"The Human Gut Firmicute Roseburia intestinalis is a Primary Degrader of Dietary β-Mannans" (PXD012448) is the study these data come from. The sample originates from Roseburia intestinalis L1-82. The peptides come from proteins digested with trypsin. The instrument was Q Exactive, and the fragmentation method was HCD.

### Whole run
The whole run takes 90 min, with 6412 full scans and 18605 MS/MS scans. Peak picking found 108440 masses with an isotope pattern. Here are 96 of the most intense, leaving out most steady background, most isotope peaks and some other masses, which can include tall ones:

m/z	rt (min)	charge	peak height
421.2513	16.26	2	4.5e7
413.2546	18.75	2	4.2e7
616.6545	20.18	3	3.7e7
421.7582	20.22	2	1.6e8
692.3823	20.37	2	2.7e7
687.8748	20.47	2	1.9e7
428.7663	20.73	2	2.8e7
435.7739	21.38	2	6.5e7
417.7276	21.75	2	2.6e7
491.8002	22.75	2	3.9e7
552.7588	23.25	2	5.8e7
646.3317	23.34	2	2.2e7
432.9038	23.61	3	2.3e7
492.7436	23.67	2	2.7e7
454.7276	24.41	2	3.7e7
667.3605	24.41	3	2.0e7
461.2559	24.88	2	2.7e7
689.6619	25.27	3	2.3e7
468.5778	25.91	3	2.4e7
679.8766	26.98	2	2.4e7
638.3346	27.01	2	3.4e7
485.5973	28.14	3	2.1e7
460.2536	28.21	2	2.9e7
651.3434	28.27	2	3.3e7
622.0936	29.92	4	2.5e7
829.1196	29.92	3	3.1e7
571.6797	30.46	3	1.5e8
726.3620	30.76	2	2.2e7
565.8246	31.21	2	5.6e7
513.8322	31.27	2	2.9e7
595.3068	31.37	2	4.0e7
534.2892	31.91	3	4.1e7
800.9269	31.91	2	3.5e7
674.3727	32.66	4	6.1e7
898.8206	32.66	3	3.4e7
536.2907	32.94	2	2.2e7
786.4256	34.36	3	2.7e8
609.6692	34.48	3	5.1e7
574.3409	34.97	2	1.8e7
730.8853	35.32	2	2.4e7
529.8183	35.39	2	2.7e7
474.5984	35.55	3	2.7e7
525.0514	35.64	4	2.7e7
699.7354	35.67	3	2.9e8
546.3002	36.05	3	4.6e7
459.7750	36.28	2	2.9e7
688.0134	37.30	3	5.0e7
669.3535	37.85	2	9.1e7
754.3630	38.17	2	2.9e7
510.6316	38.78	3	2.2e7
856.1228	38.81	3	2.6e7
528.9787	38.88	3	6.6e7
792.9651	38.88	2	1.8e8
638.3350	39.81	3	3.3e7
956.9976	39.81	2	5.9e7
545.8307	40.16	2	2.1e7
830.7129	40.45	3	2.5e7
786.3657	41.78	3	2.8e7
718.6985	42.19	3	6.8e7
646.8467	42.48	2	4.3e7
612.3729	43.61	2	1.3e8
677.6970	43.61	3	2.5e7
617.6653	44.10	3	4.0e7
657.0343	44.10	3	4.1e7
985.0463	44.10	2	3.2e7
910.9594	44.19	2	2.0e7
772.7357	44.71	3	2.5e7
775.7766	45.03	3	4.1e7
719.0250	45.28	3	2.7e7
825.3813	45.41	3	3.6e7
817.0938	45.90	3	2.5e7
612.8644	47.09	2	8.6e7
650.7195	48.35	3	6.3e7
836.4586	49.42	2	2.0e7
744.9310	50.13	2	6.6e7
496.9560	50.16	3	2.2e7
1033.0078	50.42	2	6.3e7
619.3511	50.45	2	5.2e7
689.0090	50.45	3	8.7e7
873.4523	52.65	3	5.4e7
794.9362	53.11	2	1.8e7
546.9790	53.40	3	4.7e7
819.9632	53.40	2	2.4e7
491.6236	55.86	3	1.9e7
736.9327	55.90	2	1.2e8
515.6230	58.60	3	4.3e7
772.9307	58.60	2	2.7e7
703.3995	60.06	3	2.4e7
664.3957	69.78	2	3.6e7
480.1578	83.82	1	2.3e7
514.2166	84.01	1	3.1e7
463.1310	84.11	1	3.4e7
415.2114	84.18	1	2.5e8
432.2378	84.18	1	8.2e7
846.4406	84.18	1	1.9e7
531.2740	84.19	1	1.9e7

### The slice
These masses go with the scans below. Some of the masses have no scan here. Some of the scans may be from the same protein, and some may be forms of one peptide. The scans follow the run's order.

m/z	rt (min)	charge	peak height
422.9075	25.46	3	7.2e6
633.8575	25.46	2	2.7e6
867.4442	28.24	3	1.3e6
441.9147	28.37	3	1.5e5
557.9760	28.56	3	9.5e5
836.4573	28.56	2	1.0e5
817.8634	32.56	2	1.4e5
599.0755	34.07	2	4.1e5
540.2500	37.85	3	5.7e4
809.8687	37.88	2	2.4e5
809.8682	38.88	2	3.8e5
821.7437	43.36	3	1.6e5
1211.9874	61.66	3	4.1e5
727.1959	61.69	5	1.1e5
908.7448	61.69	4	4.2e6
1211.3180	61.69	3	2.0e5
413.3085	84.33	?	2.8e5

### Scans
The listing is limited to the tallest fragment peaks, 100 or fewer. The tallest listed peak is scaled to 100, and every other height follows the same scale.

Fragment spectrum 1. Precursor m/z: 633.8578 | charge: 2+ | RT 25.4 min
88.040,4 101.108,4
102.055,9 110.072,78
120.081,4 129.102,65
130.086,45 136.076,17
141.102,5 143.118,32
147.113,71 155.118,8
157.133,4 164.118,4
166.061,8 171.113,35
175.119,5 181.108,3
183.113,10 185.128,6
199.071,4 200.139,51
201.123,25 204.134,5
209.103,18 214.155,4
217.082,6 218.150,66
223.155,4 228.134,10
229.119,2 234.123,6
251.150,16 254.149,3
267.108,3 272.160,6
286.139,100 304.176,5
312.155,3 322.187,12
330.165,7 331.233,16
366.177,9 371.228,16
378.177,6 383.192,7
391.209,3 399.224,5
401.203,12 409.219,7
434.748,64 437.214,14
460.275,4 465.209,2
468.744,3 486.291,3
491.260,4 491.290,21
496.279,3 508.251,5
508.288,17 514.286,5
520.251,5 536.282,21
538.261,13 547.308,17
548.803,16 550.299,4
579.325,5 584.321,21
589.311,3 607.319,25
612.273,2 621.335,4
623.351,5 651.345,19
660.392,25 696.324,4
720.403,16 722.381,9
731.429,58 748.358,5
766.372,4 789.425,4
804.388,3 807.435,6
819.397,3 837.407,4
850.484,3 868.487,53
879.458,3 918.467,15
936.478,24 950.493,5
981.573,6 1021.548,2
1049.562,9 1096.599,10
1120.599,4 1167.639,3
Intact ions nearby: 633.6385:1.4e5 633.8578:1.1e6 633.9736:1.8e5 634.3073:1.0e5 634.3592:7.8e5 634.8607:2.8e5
Best match: VADIHALSEIAK (prob. 0.99)
Protein: Cys/Met metabolism PLP-dependent enzyme (mccB, C7GD73)
Annotated peaks: 147.113 = y_1 | 218.150 = y_2 | 331.233 = y_3 | 460.275 = y_4 | 547.308 = y_5 | 660.392 = y_6 | 731.429 = y_7 | 868.487 = y_8 | 434.748 = y_8++ | 981.573 = y_9 | 491.290 = y_9++ | 1096.599 = y_10 | 548.803 = y_10++ | 1167.639 = y_11 | 584.321 = y_11++ | 171.113 = b_2 | 286.139 = b_3 | 399.224 = b_4 | 536.282 = b_5 | 607.319 = b_6 | 720.403 = b_7 | 807.435 = b_8 | 936.478 = b_9 | 468.744 = b_9++ | 1049.562 = b_10 | 1120.599 = b_11 | 129.102 = y_1-H2O | 130.086 = y_1-NH3 | 200.139 = y_2-H2O | 201.123 = y_2-NH3 | 322.187 = y_6-NH3++ | 850.484 = y_8-H2O | 589.311 = b_6-H2O | 789.425 = b_8-H2O | 918.467 = b_9-H2O | 143.118 = a_2 | 371.228 = a_4 | 508.288 = a_5 | 579.325 = a_6 | 157.133 = internal AL-CO | 181.108 = internal HA-CO | 185.128 = internal AL | 199.071 = internal SE-H2O | 209.103 = internal HA | 217.082 = internal SE | 223.155 = internal IH-CO | 229.119 = internal DI | 251.150 = internal IH | 254.149 = internal ALS-H2O | 272.160 = internal ALS | 312.155 = internal LSE-H2O | 330.165 = internal LSE | 366.177 = internal DIH | 401.203 = internal ALSE | 409.219 = internal HALS | 437.214 = internal ADIH | 88.040 = Imm-D | 101.108 = Imm-K | 102.055 = Imm-E | 110.072 = Imm-H

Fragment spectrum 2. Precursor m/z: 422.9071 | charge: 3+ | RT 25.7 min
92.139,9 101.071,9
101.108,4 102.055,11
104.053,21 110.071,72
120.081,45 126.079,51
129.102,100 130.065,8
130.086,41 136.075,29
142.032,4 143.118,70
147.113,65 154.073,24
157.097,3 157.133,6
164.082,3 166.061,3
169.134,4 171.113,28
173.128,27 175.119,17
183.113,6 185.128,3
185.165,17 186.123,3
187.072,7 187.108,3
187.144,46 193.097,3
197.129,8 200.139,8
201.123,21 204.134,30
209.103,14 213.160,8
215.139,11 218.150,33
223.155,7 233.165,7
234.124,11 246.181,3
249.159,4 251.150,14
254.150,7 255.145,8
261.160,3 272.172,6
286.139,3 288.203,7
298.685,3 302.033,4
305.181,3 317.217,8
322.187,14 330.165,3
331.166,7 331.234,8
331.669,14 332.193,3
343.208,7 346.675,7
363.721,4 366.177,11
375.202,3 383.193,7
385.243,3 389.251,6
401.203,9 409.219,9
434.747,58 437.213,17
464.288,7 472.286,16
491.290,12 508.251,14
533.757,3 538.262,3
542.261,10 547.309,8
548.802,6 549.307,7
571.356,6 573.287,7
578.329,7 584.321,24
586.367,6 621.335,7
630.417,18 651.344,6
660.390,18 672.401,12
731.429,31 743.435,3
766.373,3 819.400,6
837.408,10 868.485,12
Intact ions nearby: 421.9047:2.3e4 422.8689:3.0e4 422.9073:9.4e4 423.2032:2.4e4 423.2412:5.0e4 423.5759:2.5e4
The same neutral mass as scan 1, at another charge and at about the same time. Shared peaks include scan 1's y_5, y_6, y_7, y_8, y_8++, y_9++, y_10++ and y_11++.
Best match: VADIHALSEIAK (prob. 0.99)
Protein: Cys/Met metabolism PLP-dependent enzyme (mccB, C7GD73)
Annotated peaks: 147.113 = y_1 | 218.150 = y_2 | 331.234 = y_3 | 547.309 = y_5 | 660.390 = y_6 | 731.429 = y_7 | 868.485 = y_8 | 434.747 = y_8++ | 491.290 = y_9++ | 548.802 = y_10++ | 584.321 = y_11++ | 171.113 = b_2 | 286.139 = b_3 | 129.102 = y_1-H2O | 130.086 = y_1-NH3 | 200.139 = y_2-H2O | 201.123 = y_2-NH3 | 322.187 = y_6-NH3++ | 143.118 = a_2 | 330.165 = internal LSE | 366.177 = internal DIH | 401.203 = internal ALSE | 409.219 = internal HALS | 437.213 = internal ADIH | 101.108 = Imm-K | 102.055 = Imm-E | 110.071 = Imm-H | 549.307 = y_10++ 13C

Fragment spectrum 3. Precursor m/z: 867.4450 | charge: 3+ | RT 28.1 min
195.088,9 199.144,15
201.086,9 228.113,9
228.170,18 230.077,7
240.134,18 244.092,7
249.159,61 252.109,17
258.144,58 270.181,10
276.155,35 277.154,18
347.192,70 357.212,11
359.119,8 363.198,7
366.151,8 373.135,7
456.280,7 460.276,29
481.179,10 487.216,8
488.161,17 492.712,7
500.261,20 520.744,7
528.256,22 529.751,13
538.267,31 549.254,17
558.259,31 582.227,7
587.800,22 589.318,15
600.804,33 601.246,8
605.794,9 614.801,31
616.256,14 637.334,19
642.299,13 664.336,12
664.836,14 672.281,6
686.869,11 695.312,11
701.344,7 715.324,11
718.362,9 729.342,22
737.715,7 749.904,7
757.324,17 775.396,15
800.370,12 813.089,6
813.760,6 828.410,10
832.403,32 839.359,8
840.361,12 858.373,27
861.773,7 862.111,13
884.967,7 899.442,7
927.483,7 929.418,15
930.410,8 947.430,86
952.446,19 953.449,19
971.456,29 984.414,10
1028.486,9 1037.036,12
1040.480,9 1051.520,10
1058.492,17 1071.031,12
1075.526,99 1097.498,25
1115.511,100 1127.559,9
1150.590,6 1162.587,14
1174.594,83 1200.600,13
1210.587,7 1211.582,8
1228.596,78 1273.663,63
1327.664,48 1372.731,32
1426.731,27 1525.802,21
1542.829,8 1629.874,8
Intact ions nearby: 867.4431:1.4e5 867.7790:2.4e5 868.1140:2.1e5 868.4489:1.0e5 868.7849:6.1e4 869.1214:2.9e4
Best match: YLGGHNDTISGIVVVKDNEEIAEK (prob. 0.99)
Protein: Cys/Met metabolism PLP-dependent enzyme (mccB, C7GD73)
Annotated peaks: 276.155 = y_2 | 347.192 = y_3 | 460.276 = y_4 | 589.318 = y_5 | 718.362 = y_6 | 832.403 = y_7 | 947.430 = y_8 | 1075.526 = y_9 | 538.267 = y_9++ | 1174.594 = y_10 | 587.800 = y_10++ | 1273.663 = y_11 | 637.334 = y_11++ | 1372.731 = y_12 | 686.869 = y_12++ | 1542.829 = y_14 | 1629.874 = y_15 | 1037.036 = y_19++ | 1162.587 = y_22++ | 775.396 = y_22+++ | 813.089 = y_23+++ | 277.154 = b_2 | 528.256 = b_5 | 642.299 = b_6 | 757.324 = b_7 | 858.373 = b_8 | 971.456 = b_9 | 1058.492 = b_10 | 529.751 = b_10++ | 1115.511 = b_11 | 558.259 = b_11++ | 1228.596 = b_12 | 614.801 = b_12++ | 1327.664 = b_13 | 664.336 = b_13++ | 1426.731 = b_14 | 1525.802 = b_15 | 884.967 = b_17++ | 1071.031 = b_20++ | 258.144 = y_2-H2O | 929.418 = y_8-H2O | 930.410 = y_8-NH3 | 840.361 = b_8-H2O | 953.449 = b_9-H2O | 1040.480 = b_10-H2O | 520.744 = b_10-H2O++ | 1097.498 = b_11-H2O | 549.254 = b_11-H2O++ | 1210.587 = b_12-H2O | 605.794 = b_12-H2O++ | 249.159 = a_2 | 500.261 = a_5 | 1200.600 = a_12 | 861.773 = precursor-NH3+++ | 195.088 = internal GH | 199.144 = internal VV | 201.086 = internal AE | 228.170 = internal VK | 230.077 = internal ND | 244.092 = internal NE | 252.109 = internal HN | 270.181 = internal GIV | 357.212 = internal SGIV | 359.119 = internal DNE | 366.151 = internal GGHN | 373.135 = internal NEE | 487.216 = internal KDNE | 488.161 = internal DNEE | 664.836 = b_13++ 13C | 862.111 = precursor-NH3+++ 13C | 1211.582 = b_12-H2O 13C

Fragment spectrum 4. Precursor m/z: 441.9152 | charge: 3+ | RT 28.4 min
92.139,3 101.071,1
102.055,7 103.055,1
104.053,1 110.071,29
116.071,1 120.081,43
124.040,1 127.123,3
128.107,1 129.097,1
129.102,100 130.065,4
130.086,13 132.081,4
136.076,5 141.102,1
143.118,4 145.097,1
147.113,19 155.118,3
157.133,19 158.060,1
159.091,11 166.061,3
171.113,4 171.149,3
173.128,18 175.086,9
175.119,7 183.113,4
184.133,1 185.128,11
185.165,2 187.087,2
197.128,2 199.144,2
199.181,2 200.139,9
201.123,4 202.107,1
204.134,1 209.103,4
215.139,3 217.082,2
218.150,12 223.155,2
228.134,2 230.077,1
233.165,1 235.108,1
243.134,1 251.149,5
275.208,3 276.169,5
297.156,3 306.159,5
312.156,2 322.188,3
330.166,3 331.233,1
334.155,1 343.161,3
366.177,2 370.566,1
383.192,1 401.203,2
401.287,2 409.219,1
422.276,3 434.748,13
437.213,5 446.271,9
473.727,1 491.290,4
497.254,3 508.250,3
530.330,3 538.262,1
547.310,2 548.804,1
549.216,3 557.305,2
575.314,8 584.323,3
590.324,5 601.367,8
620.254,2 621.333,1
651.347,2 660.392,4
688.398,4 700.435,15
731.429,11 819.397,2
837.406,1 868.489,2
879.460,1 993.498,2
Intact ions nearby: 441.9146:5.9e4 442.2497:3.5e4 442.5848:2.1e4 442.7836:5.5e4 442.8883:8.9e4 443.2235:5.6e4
Against scan 1, this peptide measures about 57.02 Da heavier. Recurring here: scan 1's y_5, y_6, y_7, y_8, y_8++, y_9++, y_10++ and y_11++. Moved by the same mass, divided by the ion's charge: that scan's b_2 to 228.134, b_3 to 343.161, b_9 to 993.498, b_9++ to 497.254.
Best match: (cam)-VADIHALSEIAK (prob. 0.90)
Protein: Cys/Met metabolism PLP-dependent enzyme (mccB, C7GD73)
Annotated peaks: 147.113 = y_1 | 218.150 = y_2 | 331.233 = y_3 | 547.310 = y_5 | 660.392 = y_6 | 731.429 = y_7 | 868.489 = y_8 | 434.748 = y_8++ | 491.290 = y_9++ | 548.804 = y_10++ | 584.323 = y_11++ | 228.134 = b_2 | 343.161 = b_3 | 297.156 = b_5++ | 993.498 = b_9 | 497.254 = b_9++ | 130.086 = y_1-NH3 | 201.123 = y_2-NH3 | 322.188 = y_6-NH3++ | 575.314 = y_11-H2O++ | 129.102 = a_1 | 200.139 = a_2 | 157.133 = internal AL-CO | 185.128 = internal AL | 209.103 = internal HA | 215.139 = internal EI-CO | 217.082 = internal SE | 223.155 = internal IH-CO | 243.134 = internal EI | 251.149 = internal IH | 312.156 = internal LSE-H2O | 330.166 = internal LSE | 366.177 = internal DIH | 401.203 = internal ALSE | 409.219 = internal HALS | 437.213 = internal ADIH | 102.055 = Imm-E | 110.071 = Imm-H

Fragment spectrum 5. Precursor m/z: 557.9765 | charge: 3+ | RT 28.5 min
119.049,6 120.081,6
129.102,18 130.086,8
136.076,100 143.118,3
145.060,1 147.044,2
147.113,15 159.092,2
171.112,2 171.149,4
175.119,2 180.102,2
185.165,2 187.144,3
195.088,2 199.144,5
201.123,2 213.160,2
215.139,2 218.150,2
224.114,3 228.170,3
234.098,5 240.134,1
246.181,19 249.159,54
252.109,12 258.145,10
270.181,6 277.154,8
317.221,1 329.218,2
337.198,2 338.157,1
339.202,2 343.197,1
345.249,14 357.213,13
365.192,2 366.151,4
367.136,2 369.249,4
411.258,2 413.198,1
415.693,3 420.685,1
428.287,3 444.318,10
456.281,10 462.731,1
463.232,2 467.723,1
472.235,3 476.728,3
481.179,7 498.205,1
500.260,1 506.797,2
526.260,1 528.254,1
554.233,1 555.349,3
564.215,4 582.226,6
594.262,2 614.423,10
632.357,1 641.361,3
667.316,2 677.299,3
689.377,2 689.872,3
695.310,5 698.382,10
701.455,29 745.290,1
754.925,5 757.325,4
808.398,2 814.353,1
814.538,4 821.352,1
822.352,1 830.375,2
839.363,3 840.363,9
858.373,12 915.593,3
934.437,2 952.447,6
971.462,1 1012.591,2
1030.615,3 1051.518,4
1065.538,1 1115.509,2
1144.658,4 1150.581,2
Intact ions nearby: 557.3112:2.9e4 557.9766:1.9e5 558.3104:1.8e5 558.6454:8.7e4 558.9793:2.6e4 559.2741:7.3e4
Against scan 3, the neutral mass is about 928.41 Da lighter. The peaks in common include scan 3's b_2, b_5, b_7, b_8, b_9 and b_11. Moved by the same mass: that scan's y_10 to 246.181 (y_2 here), y_11 to 345.249 (y_3 here), y_12 to 444.318 (y_4 here), y_14 to 614.423 (y_6 here), y_15 to 701.455 (y_7 here).
Best match: YLGGHNDTISGIVVVK (prob. 0.99)
Protein: Cys/Met metabolism PLP-dependent enzyme (mccB, C7GD73)
Annotated peaks: 147.113 = y_1 | 246.181 = y_2 | 345.249 = y_3 | 444.318 = y_4 | 614.423 = y_6 | 701.455 = y_7 | 814.538 = y_8 | 915.593 = y_9 | 1030.615 = y_10 | 1144.658 = y_11 | 641.361 = y_12++ | 698.382 = y_14++ | 754.925 = y_15++ | 277.154 = b_2 | 528.254 = b_5 | 757.325 = b_7 | 858.373 = b_8 | 971.462 = b_9 | 1115.509 = b_11 | 129.102 = y_1-H2O | 130.086 = y_1-NH3 | 228.170 = y_2-H2O | 632.357 = y_12-H2O++ | 689.377 = y_14-H2O++ | 689.872 = y_14-NH3++ | 840.363 = b_8-H2O | 420.685 = b_8-H2O++ | 249.159 = a_2 | 500.260 = a_5 | 830.375 = a_8 | 143.118 = internal LG-CO | 145.060 = internal SG | 171.112 = internal LG | 171.149 = internal VV-CO | 185.165 = internal IV-CO | 187.144 = internal TI-CO | 195.088 = internal GH | 199.144 = internal VV | 201.123 = internal IS | 213.160 = internal IV | 215.139 = internal TI | 224.114 = internal HN-CO | 240.134 = internal ISG-H2O | 252.109 = internal HN | 258.145 = internal ISG | 270.181 = internal GIV | 357.213 = internal SGIV | 365.192 = internal LGGH | 366.151 = internal GGHN | 367.136 = internal HND | 369.249 = internal GIVV | 136.076 = Imm-Y

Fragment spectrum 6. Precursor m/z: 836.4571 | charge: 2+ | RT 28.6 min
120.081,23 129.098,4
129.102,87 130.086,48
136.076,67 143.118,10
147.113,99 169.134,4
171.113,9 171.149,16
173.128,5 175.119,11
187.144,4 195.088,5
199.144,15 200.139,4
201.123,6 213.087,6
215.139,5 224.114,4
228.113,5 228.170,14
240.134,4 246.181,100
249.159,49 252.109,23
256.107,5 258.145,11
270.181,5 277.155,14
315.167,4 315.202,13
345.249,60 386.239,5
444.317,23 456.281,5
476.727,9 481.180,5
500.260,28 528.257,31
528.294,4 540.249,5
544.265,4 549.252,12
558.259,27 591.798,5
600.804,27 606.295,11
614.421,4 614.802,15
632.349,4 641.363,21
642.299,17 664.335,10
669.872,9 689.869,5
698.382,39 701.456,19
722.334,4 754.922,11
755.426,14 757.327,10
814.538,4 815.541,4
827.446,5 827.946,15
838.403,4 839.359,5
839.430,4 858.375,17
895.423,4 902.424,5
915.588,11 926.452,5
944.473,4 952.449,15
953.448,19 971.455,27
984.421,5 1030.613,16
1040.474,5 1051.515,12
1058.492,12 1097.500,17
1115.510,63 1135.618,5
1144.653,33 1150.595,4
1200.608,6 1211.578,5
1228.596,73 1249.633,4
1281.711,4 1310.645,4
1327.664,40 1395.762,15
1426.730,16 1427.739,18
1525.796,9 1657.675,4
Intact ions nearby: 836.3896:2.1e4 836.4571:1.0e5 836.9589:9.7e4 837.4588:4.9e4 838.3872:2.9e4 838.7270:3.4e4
The same neutral mass as scan 5, in a different charge state and at about the same time. Recurring here: scan 5's y_7, y_8, y_9, y_10, y_11, y_12++, y_14++ and y_15++.
Best match: YLGGHNDTISGIVVVK (prob. 0.99)
Protein: Cys/Met metabolism PLP-dependent enzyme (mccB, C7GD73)
Annotated peaks: 147.113 = y_1 | 246.181 = y_2 | 345.249 = y_3 | 444.317 = y_4 | 614.421 = y_6 | 701.456 = y_7 | 814.538 = y_8 | 915.588 = y_9 | 1030.613 = y_10 | 1144.653 = y_11 | 1281.711 = y_12 | 641.363 = y_12++ | 669.872 = y_13++ | 1395.762 = y_14 | 698.382 = y_14++ | 754.922 = y_15++ | 277.155 = b_2 | 528.257 = b_5 | 642.299 = b_6 | 757.327 = b_7 | 858.375 = b_8 | 971.455 = b_9 | 1058.492 = b_10 | 1115.510 = b_11 | 558.259 = b_11++ | 1228.596 = b_12 | 614.802 = b_12++ | 1327.664 = b_13 | 664.335 = b_13++ | 1426.730 = b_14 | 1525.796 = b_15 | 129.102 = y_1-H2O | 130.086 = y_1-NH3 | 228.170 = y_2-H2O | 689.869 = y_14-NH3++ | 953.448 = b_9-H2O | 1040.474 = b_10-H2O | 1097.500 = b_11-H2O | 549.252 = b_11-H2O++ | 1211.578 = b_12-NH3 | 1310.645 = b_13-NH3 | 249.159 = a_2 | 500.260 = a_5 | 827.446 = precursor-H2O++ | 827.946 = precursor-NH3++ | 143.118 = internal LG-CO | 171.113 = internal LG | 171.149 = internal VV-CO | 173.128 = internal IS-CO | 187.144 = internal TI-CO | 195.088 = internal GH | 199.144 = internal VV | 201.123 = internal IS | 215.139 = internal TI | 224.114 = internal HN-CO | 240.134 = internal ISG-H2O | 252.109 = internal HN | 258.145 = internal ISG | 270.181 = internal GIV | 136.076 = Imm-Y | 755.426 = y_15++ 13C | 1427.739 = b_14 13C

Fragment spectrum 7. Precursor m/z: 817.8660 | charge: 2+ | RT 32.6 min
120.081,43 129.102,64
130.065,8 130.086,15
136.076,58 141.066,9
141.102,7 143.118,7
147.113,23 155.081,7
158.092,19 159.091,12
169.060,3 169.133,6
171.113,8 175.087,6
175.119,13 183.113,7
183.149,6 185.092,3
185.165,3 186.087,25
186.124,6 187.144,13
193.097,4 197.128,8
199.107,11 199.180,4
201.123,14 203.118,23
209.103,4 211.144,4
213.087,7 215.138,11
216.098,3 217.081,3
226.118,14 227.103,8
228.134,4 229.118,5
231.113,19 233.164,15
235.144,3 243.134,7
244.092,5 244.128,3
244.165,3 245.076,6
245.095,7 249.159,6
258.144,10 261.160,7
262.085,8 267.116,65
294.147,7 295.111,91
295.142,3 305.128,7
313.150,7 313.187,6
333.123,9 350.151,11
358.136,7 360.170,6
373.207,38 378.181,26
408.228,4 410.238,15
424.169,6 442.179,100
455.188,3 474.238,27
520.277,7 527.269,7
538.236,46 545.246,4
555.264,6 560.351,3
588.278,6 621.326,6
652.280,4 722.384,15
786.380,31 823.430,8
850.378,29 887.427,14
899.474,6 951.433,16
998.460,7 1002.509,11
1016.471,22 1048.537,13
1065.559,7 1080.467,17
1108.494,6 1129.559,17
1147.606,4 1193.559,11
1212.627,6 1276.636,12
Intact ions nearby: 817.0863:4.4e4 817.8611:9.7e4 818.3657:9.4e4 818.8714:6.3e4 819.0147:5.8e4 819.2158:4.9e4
Best match: M(ox)FFIETPTNPMM(diox)K (prob. 0.50) or M(ox)FFIETPTNPM(diox)MK (prob. 0.40)
Protein: Cys/Met metabolism PLP-dependent enzyme (mccB, C7GD73)
Annotated peaks, assuming the first: 147.113 = y_1 | 538.236 = y_4 | 652.280 = y_5 | 850.378 = y_7 | 951.433 = y_8 | 1080.467 = y_9 | 1193.559 = y_10 | 295.111 = b_2 | 442.179 = b_3 | 555.264 = b_4 | 129.102 = y_1-H2O | 130.086 = y_1-NH3 | 588.278 = y_10-H2O++ | 231.113 = b_2-CH4SO | 378.181 = b_3-CH4SO | 424.169 = b_3-H2O | 267.116 = a_2 | 527.269 = a_4 | 295.142 = internal PTN-H2O | 313.150 = internal PTN | 408.228 = internal FFI | 120.081 = Imm-F

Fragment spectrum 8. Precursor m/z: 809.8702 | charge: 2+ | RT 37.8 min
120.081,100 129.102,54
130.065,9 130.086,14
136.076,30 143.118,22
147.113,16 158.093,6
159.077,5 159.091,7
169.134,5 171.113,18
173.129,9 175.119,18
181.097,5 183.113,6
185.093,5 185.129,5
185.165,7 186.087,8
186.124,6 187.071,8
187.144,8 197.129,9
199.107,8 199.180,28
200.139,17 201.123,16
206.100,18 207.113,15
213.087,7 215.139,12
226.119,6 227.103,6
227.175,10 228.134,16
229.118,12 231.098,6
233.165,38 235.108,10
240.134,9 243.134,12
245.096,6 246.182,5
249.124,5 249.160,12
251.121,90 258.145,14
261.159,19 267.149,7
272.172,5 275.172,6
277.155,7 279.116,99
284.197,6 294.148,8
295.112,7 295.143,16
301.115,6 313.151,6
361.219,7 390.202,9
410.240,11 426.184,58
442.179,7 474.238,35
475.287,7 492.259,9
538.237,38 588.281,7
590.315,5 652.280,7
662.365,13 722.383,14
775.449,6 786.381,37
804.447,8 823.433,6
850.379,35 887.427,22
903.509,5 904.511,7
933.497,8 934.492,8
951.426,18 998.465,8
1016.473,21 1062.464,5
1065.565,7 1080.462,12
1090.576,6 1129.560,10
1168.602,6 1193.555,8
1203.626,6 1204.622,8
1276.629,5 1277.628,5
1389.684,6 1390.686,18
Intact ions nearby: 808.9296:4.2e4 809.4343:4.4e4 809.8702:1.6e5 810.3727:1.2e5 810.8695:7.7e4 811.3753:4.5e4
Best match: MFFIETPTNPM(ox)M(ox)K (prob. 0.99)
Protein: Cys/Met metabolism PLP-dependent enzyme (mccB, C7GD73)
Annotated peaks: 147.113 = y_1 | 294.148 = y_2 | 538.237 = y_4 | 652.280 = y_5 | 850.379 = y_7 | 951.426 = y_8 | 1080.462 = y_9 | 1193.555 = y_10 | 279.116 = b_2 | 426.184 = b_3 | 129.102 = y_1-H2O | 130.086 = y_1-NH3 | 474.238 = y_4-CH4SO | 786.381 = y_7-CH4SO | 887.427 = y_8-CH4SO | 1016.473 = y_9-CH4SO | 1062.464 = y_9-H2O | 1129.560 = y_10-CH4SO | 588.281 = y_10-H2O++ | 1276.629 = y_11-CH4SO | 251.121 = a_2 | 313.151 = internal PTN | 390.202 = internal FIE | 120.081 = Imm-F | 1277.628 = y_11-CH4SO 13C

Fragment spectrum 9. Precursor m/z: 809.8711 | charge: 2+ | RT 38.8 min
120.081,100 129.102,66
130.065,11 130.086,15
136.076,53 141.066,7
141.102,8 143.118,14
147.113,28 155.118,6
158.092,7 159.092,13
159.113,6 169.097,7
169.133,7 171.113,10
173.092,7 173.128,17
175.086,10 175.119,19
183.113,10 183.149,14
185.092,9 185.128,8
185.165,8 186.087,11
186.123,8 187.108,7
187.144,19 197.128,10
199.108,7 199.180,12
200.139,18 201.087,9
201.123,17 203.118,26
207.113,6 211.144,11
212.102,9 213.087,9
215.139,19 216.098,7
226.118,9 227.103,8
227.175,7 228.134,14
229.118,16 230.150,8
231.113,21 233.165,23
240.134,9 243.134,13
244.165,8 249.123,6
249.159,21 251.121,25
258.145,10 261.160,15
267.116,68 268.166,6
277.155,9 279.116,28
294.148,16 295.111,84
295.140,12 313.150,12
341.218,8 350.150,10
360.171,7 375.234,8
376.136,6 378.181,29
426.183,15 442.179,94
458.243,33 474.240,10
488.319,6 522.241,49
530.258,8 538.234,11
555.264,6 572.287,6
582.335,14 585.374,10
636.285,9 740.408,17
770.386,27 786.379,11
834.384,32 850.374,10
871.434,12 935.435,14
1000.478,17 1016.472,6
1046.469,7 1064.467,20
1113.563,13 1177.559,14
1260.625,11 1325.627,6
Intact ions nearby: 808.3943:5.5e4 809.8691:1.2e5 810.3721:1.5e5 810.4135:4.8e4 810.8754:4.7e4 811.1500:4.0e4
Best match: M(ox)FFIETPTNPMM(ox)K (prob. 0.95)
Protein: Cys/Met metabolism PLP-dependent enzyme (mccB, C7GD73)
Annotated peaks: 147.113 = y_1 | 294.148 = y_2 | 522.241 = y_4 | 636.285 = y_5 | 834.384 = y_7 | 935.435 = y_8 | 1064.467 = y_9 | 1177.559 = y_10 | 295.111 = b_2 | 442.179 = b_3 | 555.264 = b_4 | 129.102 = y_1-H2O | 130.086 = y_1-NH3 | 230.150 = y_2-CH4SO | 458.243 = y_4-CH4SO | 572.287 = y_5-CH4SO | 770.386 = y_7-CH4SO | 871.434 = y_8-CH4SO | 1000.478 = y_9-CH4SO | 1046.469 = y_9-H2O | 1113.563 = y_10-CH4SO | 1260.625 = y_11-CH4SO | 231.113 = b_2-CH4SO | 378.181 = b_3-CH4SO | 267.116 = a_2 | 295.140 = internal PTN-H2O | 313.150 = internal PTN | 376.136 = internal PMM(ox) | 120.081 = Imm-F

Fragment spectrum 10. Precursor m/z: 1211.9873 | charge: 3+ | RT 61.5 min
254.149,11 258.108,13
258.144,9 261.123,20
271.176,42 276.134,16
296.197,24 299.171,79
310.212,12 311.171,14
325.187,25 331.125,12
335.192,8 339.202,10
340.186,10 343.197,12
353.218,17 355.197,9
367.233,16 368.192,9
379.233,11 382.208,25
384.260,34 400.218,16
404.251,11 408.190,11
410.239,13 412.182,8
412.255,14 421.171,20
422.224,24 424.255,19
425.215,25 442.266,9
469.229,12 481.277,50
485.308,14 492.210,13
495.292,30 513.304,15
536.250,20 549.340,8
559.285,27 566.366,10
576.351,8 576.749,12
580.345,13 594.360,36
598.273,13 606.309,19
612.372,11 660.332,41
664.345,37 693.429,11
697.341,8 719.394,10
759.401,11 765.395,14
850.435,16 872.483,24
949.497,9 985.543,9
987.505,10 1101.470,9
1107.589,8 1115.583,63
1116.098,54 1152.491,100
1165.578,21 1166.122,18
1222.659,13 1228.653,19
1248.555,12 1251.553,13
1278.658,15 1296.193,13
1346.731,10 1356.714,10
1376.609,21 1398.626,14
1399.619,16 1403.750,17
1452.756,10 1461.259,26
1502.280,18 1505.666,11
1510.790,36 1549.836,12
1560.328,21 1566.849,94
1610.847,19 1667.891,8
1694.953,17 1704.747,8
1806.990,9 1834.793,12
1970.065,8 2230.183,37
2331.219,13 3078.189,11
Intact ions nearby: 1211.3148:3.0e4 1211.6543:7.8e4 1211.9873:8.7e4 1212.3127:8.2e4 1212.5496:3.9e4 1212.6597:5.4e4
Best match: GIGALTVVDNTFLTPYFQKPLQLGADIVTHSSTK isolated at M+2 (prob. 0.99)
Protein: Cys/Met metabolism PLP-dependent enzyme (mccB, C7GD73)
Annotated peaks: 335.192 = y_3 | 422.224 = y_4 | 559.285 = y_5 | 660.332 = y_6 | 759.401 = y_7 | 872.483 = y_8 | 987.505 = y_9 | 1115.583 = y_11 | 1228.653 = y_12 | 1356.714 = y_13 | 1566.849 = y_15 | 1694.953 = y_16 | 1970.065 = y_18 | 985.543 = y_18++ | 2230.183 = y_20 | 2331.219 = y_21 | 1166.122 = y_21++ | 1222.659 = y_22++ | 1296.193 = y_23++ | 1346.731 = y_24++ | 1403.750 = y_25++ | 1461.259 = y_26++ | 1510.790 = y_27++ | 1560.328 = y_28++ | 1610.847 = y_29++ | 299.171 = b_4 | 412.255 = b_5 | 513.304 = b_6 | 612.372 = b_7 | 606.309 = y_12-NH3++ | 1452.756 = y_14-NH3 | 1549.836 = y_15-NH3 | 1502.280 = y_27-NH3++ | 495.292 = b_6-H2O | 594.360 = b_7-H2O | 693.429 = b_8-H2O | 271.176 = a_4 | 384.260 = a_5 | 485.308 = a_6 | 261.123 = internal PY | 276.134 = internal FQ | 331.125 = internal DNT | 339.202 = internal PLQ | 343.197 = internal GALT | 408.190 = internal PYF | 425.215 = internal VTHS | 536.250 = internal PYFQ | 580.345 = internal PLQLGA | 664.345 = internal PYFQK

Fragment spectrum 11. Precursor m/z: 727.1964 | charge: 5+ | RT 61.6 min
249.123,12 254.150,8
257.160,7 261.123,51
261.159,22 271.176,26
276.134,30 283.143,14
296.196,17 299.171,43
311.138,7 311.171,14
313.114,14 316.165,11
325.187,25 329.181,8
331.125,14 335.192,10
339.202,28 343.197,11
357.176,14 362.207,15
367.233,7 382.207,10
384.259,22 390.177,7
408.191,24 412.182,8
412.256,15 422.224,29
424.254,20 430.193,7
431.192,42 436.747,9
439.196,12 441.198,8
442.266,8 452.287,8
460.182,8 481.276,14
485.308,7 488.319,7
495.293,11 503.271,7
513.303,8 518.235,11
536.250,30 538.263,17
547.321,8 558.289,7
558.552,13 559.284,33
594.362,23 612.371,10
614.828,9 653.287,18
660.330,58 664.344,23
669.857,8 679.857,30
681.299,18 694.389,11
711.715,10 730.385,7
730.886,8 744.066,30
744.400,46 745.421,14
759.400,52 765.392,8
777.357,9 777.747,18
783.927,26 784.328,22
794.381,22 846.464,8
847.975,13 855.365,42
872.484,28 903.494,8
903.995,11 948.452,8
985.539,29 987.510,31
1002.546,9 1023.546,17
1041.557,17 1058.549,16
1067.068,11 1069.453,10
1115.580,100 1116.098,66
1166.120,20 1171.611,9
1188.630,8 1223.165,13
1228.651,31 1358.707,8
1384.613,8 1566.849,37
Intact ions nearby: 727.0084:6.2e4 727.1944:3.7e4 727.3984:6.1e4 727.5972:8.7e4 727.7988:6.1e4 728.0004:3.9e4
Best match: GIGALTVVDNTFLTPYFQKPLQLGADIVTHSSTK (prob. 0.99)
Protein: Cys/Met metabolism PLP-dependent enzyme (mccB, C7GD73)
Annotated peaks: 335.192 = y_3 | 422.224 = y_4 | 559.284 = y_5 | 660.330 = y_6 | 759.400 = y_7 | 872.484 = y_8 | 436.747 = y_8++ | 987.510 = y_9 | 1058.549 = y_10 | 558.289 = y_11++ | 1228.651 = y_12 | 614.828 = y_12++ | 1566.849 = y_15 | 783.927 = y_15++ | 847.975 = y_16++ | 985.539 = y_18++ | 1067.068 = y_19++ | 711.715 = y_19+++ | 744.066 = y_20+++ | 1166.120 = y_21++ | 777.747 = y_21+++ | 299.171 = b_4 | 412.256 = b_5 | 513.303 = b_6 | 612.371 = b_7 | 1041.557 = b_11 | 1188.630 = b_12 | 669.857 = y_13-H2O++ | 903.494 = y_17-NH3++ | 495.293 = b_6-H2O | 594.362 = b_7-H2O | 1023.546 = b_11-H2O | 271.176 = a_4 | 384.259 = a_5 | 485.308 = a_6 | 249.123 = internal TF | 257.160 = internal QK | 261.123 = internal PY | 261.159 = internal FL | 276.134 = internal FQ | 283.143 = internal YF-CO | 311.138 = internal YF | 313.114 = internal DNT-H2O | 331.125 = internal DNT | 339.202 = internal PLQ | 343.197 = internal GALT | 357.176 = internal LGAD | 362.207 = internal TFL | 408.191 = internal PYF | 430.193 = internal VDNT | 439.196 = internal YFQ | 452.287 = internal PLQL | 536.250 = internal PYFQ | 664.344 = internal PYFQK | 744.400 = y_20+++ 13C | 903.995 = y_17-NH3++ 13C

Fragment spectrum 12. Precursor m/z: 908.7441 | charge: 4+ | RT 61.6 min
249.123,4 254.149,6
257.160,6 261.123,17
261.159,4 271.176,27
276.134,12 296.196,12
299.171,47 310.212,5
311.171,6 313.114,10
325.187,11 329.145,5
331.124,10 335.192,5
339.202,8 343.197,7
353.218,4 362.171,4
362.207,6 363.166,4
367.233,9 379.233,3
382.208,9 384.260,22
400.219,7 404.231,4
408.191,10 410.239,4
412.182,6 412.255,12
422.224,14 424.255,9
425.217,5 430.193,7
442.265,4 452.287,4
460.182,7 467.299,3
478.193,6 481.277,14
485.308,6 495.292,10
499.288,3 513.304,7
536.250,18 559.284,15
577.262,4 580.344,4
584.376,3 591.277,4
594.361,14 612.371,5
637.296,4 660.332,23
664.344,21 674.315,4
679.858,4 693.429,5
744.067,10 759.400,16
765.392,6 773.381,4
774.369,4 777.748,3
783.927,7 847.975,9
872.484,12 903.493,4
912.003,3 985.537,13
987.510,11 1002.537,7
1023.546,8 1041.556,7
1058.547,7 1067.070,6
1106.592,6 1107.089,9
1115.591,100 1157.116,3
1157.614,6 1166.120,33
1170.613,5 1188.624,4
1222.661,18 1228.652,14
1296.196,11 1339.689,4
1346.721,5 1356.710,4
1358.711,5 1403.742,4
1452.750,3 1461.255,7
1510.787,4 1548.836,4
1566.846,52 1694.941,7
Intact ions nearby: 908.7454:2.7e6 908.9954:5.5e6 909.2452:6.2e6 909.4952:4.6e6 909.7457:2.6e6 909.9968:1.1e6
The same neutral mass as scan 11, at another charge and at about the same time. Recurring here: that scan's y_15, y_15++, y_16++, y_18++, y_19++, y_20+++, y_21++ and y_21+++.
Best match: GIGALTVVDNTFLTPYFQKPLQLGADIVTHSSTK (prob. 0.99)
Protein: Cys/Met metabolism PLP-dependent enzyme (mccB, C7GD73)
Annotated peaks: 335.192 = y_3 | 422.224 = y_4 | 559.284 = y_5 | 660.332 = y_6 | 759.400 = y_7 | 872.484 = y_8 | 987.510 = y_9 | 1058.547 = y_10 | 1228.652 = y_12 | 1356.710 = y_13 | 1566.846 = y_15 | 783.927 = y_15++ | 1694.941 = y_16 | 847.975 = y_16++ | 912.003 = y_17++ | 985.537 = y_18++ | 1067.070 = y_19++ | 744.067 = y_20+++ | 1166.120 = y_21++ | 777.748 = y_21+++ | 1222.661 = y_22++ | 1296.196 = y_23++ | 1346.721 = y_24++ | 1403.742 = y_25++ | 1461.255 = y_26++ | 1510.787 = y_27++ | 299.171 = b_4 | 412.255 = b_5 | 513.304 = b_6 | 612.371 = b_7 | 1041.556 = b_11 | 1188.624 = b_12 | 1339.689 = y_13-NH3 | 1548.836 = y_15-H2O | 903.493 = y_17-NH3++ | 1106.592 = y_20-H2O++ | 1107.089 = y_20-NH3++ | 1157.116 = y_21-H2O++ | 1157.614 = y_21-NH3++ | 495.292 = b_6-H2O | 594.361 = b_7-H2O | 693.429 = b_8-H2O | 1023.546 = b_11-H2O | 1170.613 = b_12-H2O | 271.176 = a_4 | 384.260 = a_5 | 485.308 = a_6 | 584.376 = a_7 | 249.123 = internal TF | 257.160 = internal QK | 261.123 = internal PY | 261.159 = internal FL | 276.134 = internal FQ | 313.114 = internal DNT-H2O | 329.145 = internal VDN | 331.124 = internal DNT | 339.202 = internal PLQ | 343.197 = internal GALT | 362.171 = internal TPY | 362.207 = internal TFL | 363.166 = internal NTF | 404.231 = internal FQK | 408.191 = internal PYF | 425.217 = internal VTHS | 430.193 = internal VDNT | 452.287 = internal PLQL | 467.299 = internal QKPL | 478.193 = internal DNTF | 536.250 = internal PYFQ | 580.344 = internal PLQLGA | 664.344 = internal PYFQK

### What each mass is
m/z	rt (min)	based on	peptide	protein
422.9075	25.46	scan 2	VADIHALSEIAK	mccB
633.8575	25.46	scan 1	VADIHALSEIAK	mccB
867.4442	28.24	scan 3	YLGGHNDTISGIVVVKDNEEIAEK	mccB
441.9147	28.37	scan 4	(cam)-VADIHALSEIAK	mccB
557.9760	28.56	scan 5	YLGGHNDTISGIVVVK	mccB
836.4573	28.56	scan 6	YLGGHNDTISGIVVVK	mccB
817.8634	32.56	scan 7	M(ox)FFIETPTNPMM(diox)K (site uncertain)	mccB
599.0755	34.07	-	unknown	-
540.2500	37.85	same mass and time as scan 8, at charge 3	MFFIETPTNPM(ox)M(ox)K	mccB
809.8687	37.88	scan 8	MFFIETPTNPM(ox)M(ox)K	mccB
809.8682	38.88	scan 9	M(ox)FFIETPTNPMM(ox)K	mccB
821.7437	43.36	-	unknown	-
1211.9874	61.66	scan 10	GIGALTVVDNTFLTPYFQKPLQLGADIVTHSSTK isolated at M+2	mccB
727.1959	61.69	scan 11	GIGALTVVDNTFLTPYFQKPLQLGADIVTHSSTK	mccB
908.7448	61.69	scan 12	GIGALTVVDNTFLTPYFQKPLQLGADIVTHSSTK	mccB
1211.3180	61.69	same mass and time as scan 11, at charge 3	GIGALTVVDNTFLTPYFQKPLQLGADIVTHSSTK	mccB
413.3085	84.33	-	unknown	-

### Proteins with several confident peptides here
- Scans 1, 2, 3, 4, 5, 6, 7, 8, 9, 10, 11 and 12: 5 peptides of Cys/Met metabolism PLP-dependent enzyme (mccB, C7GD73). These scans cover residues 152-234 of its 394 residues.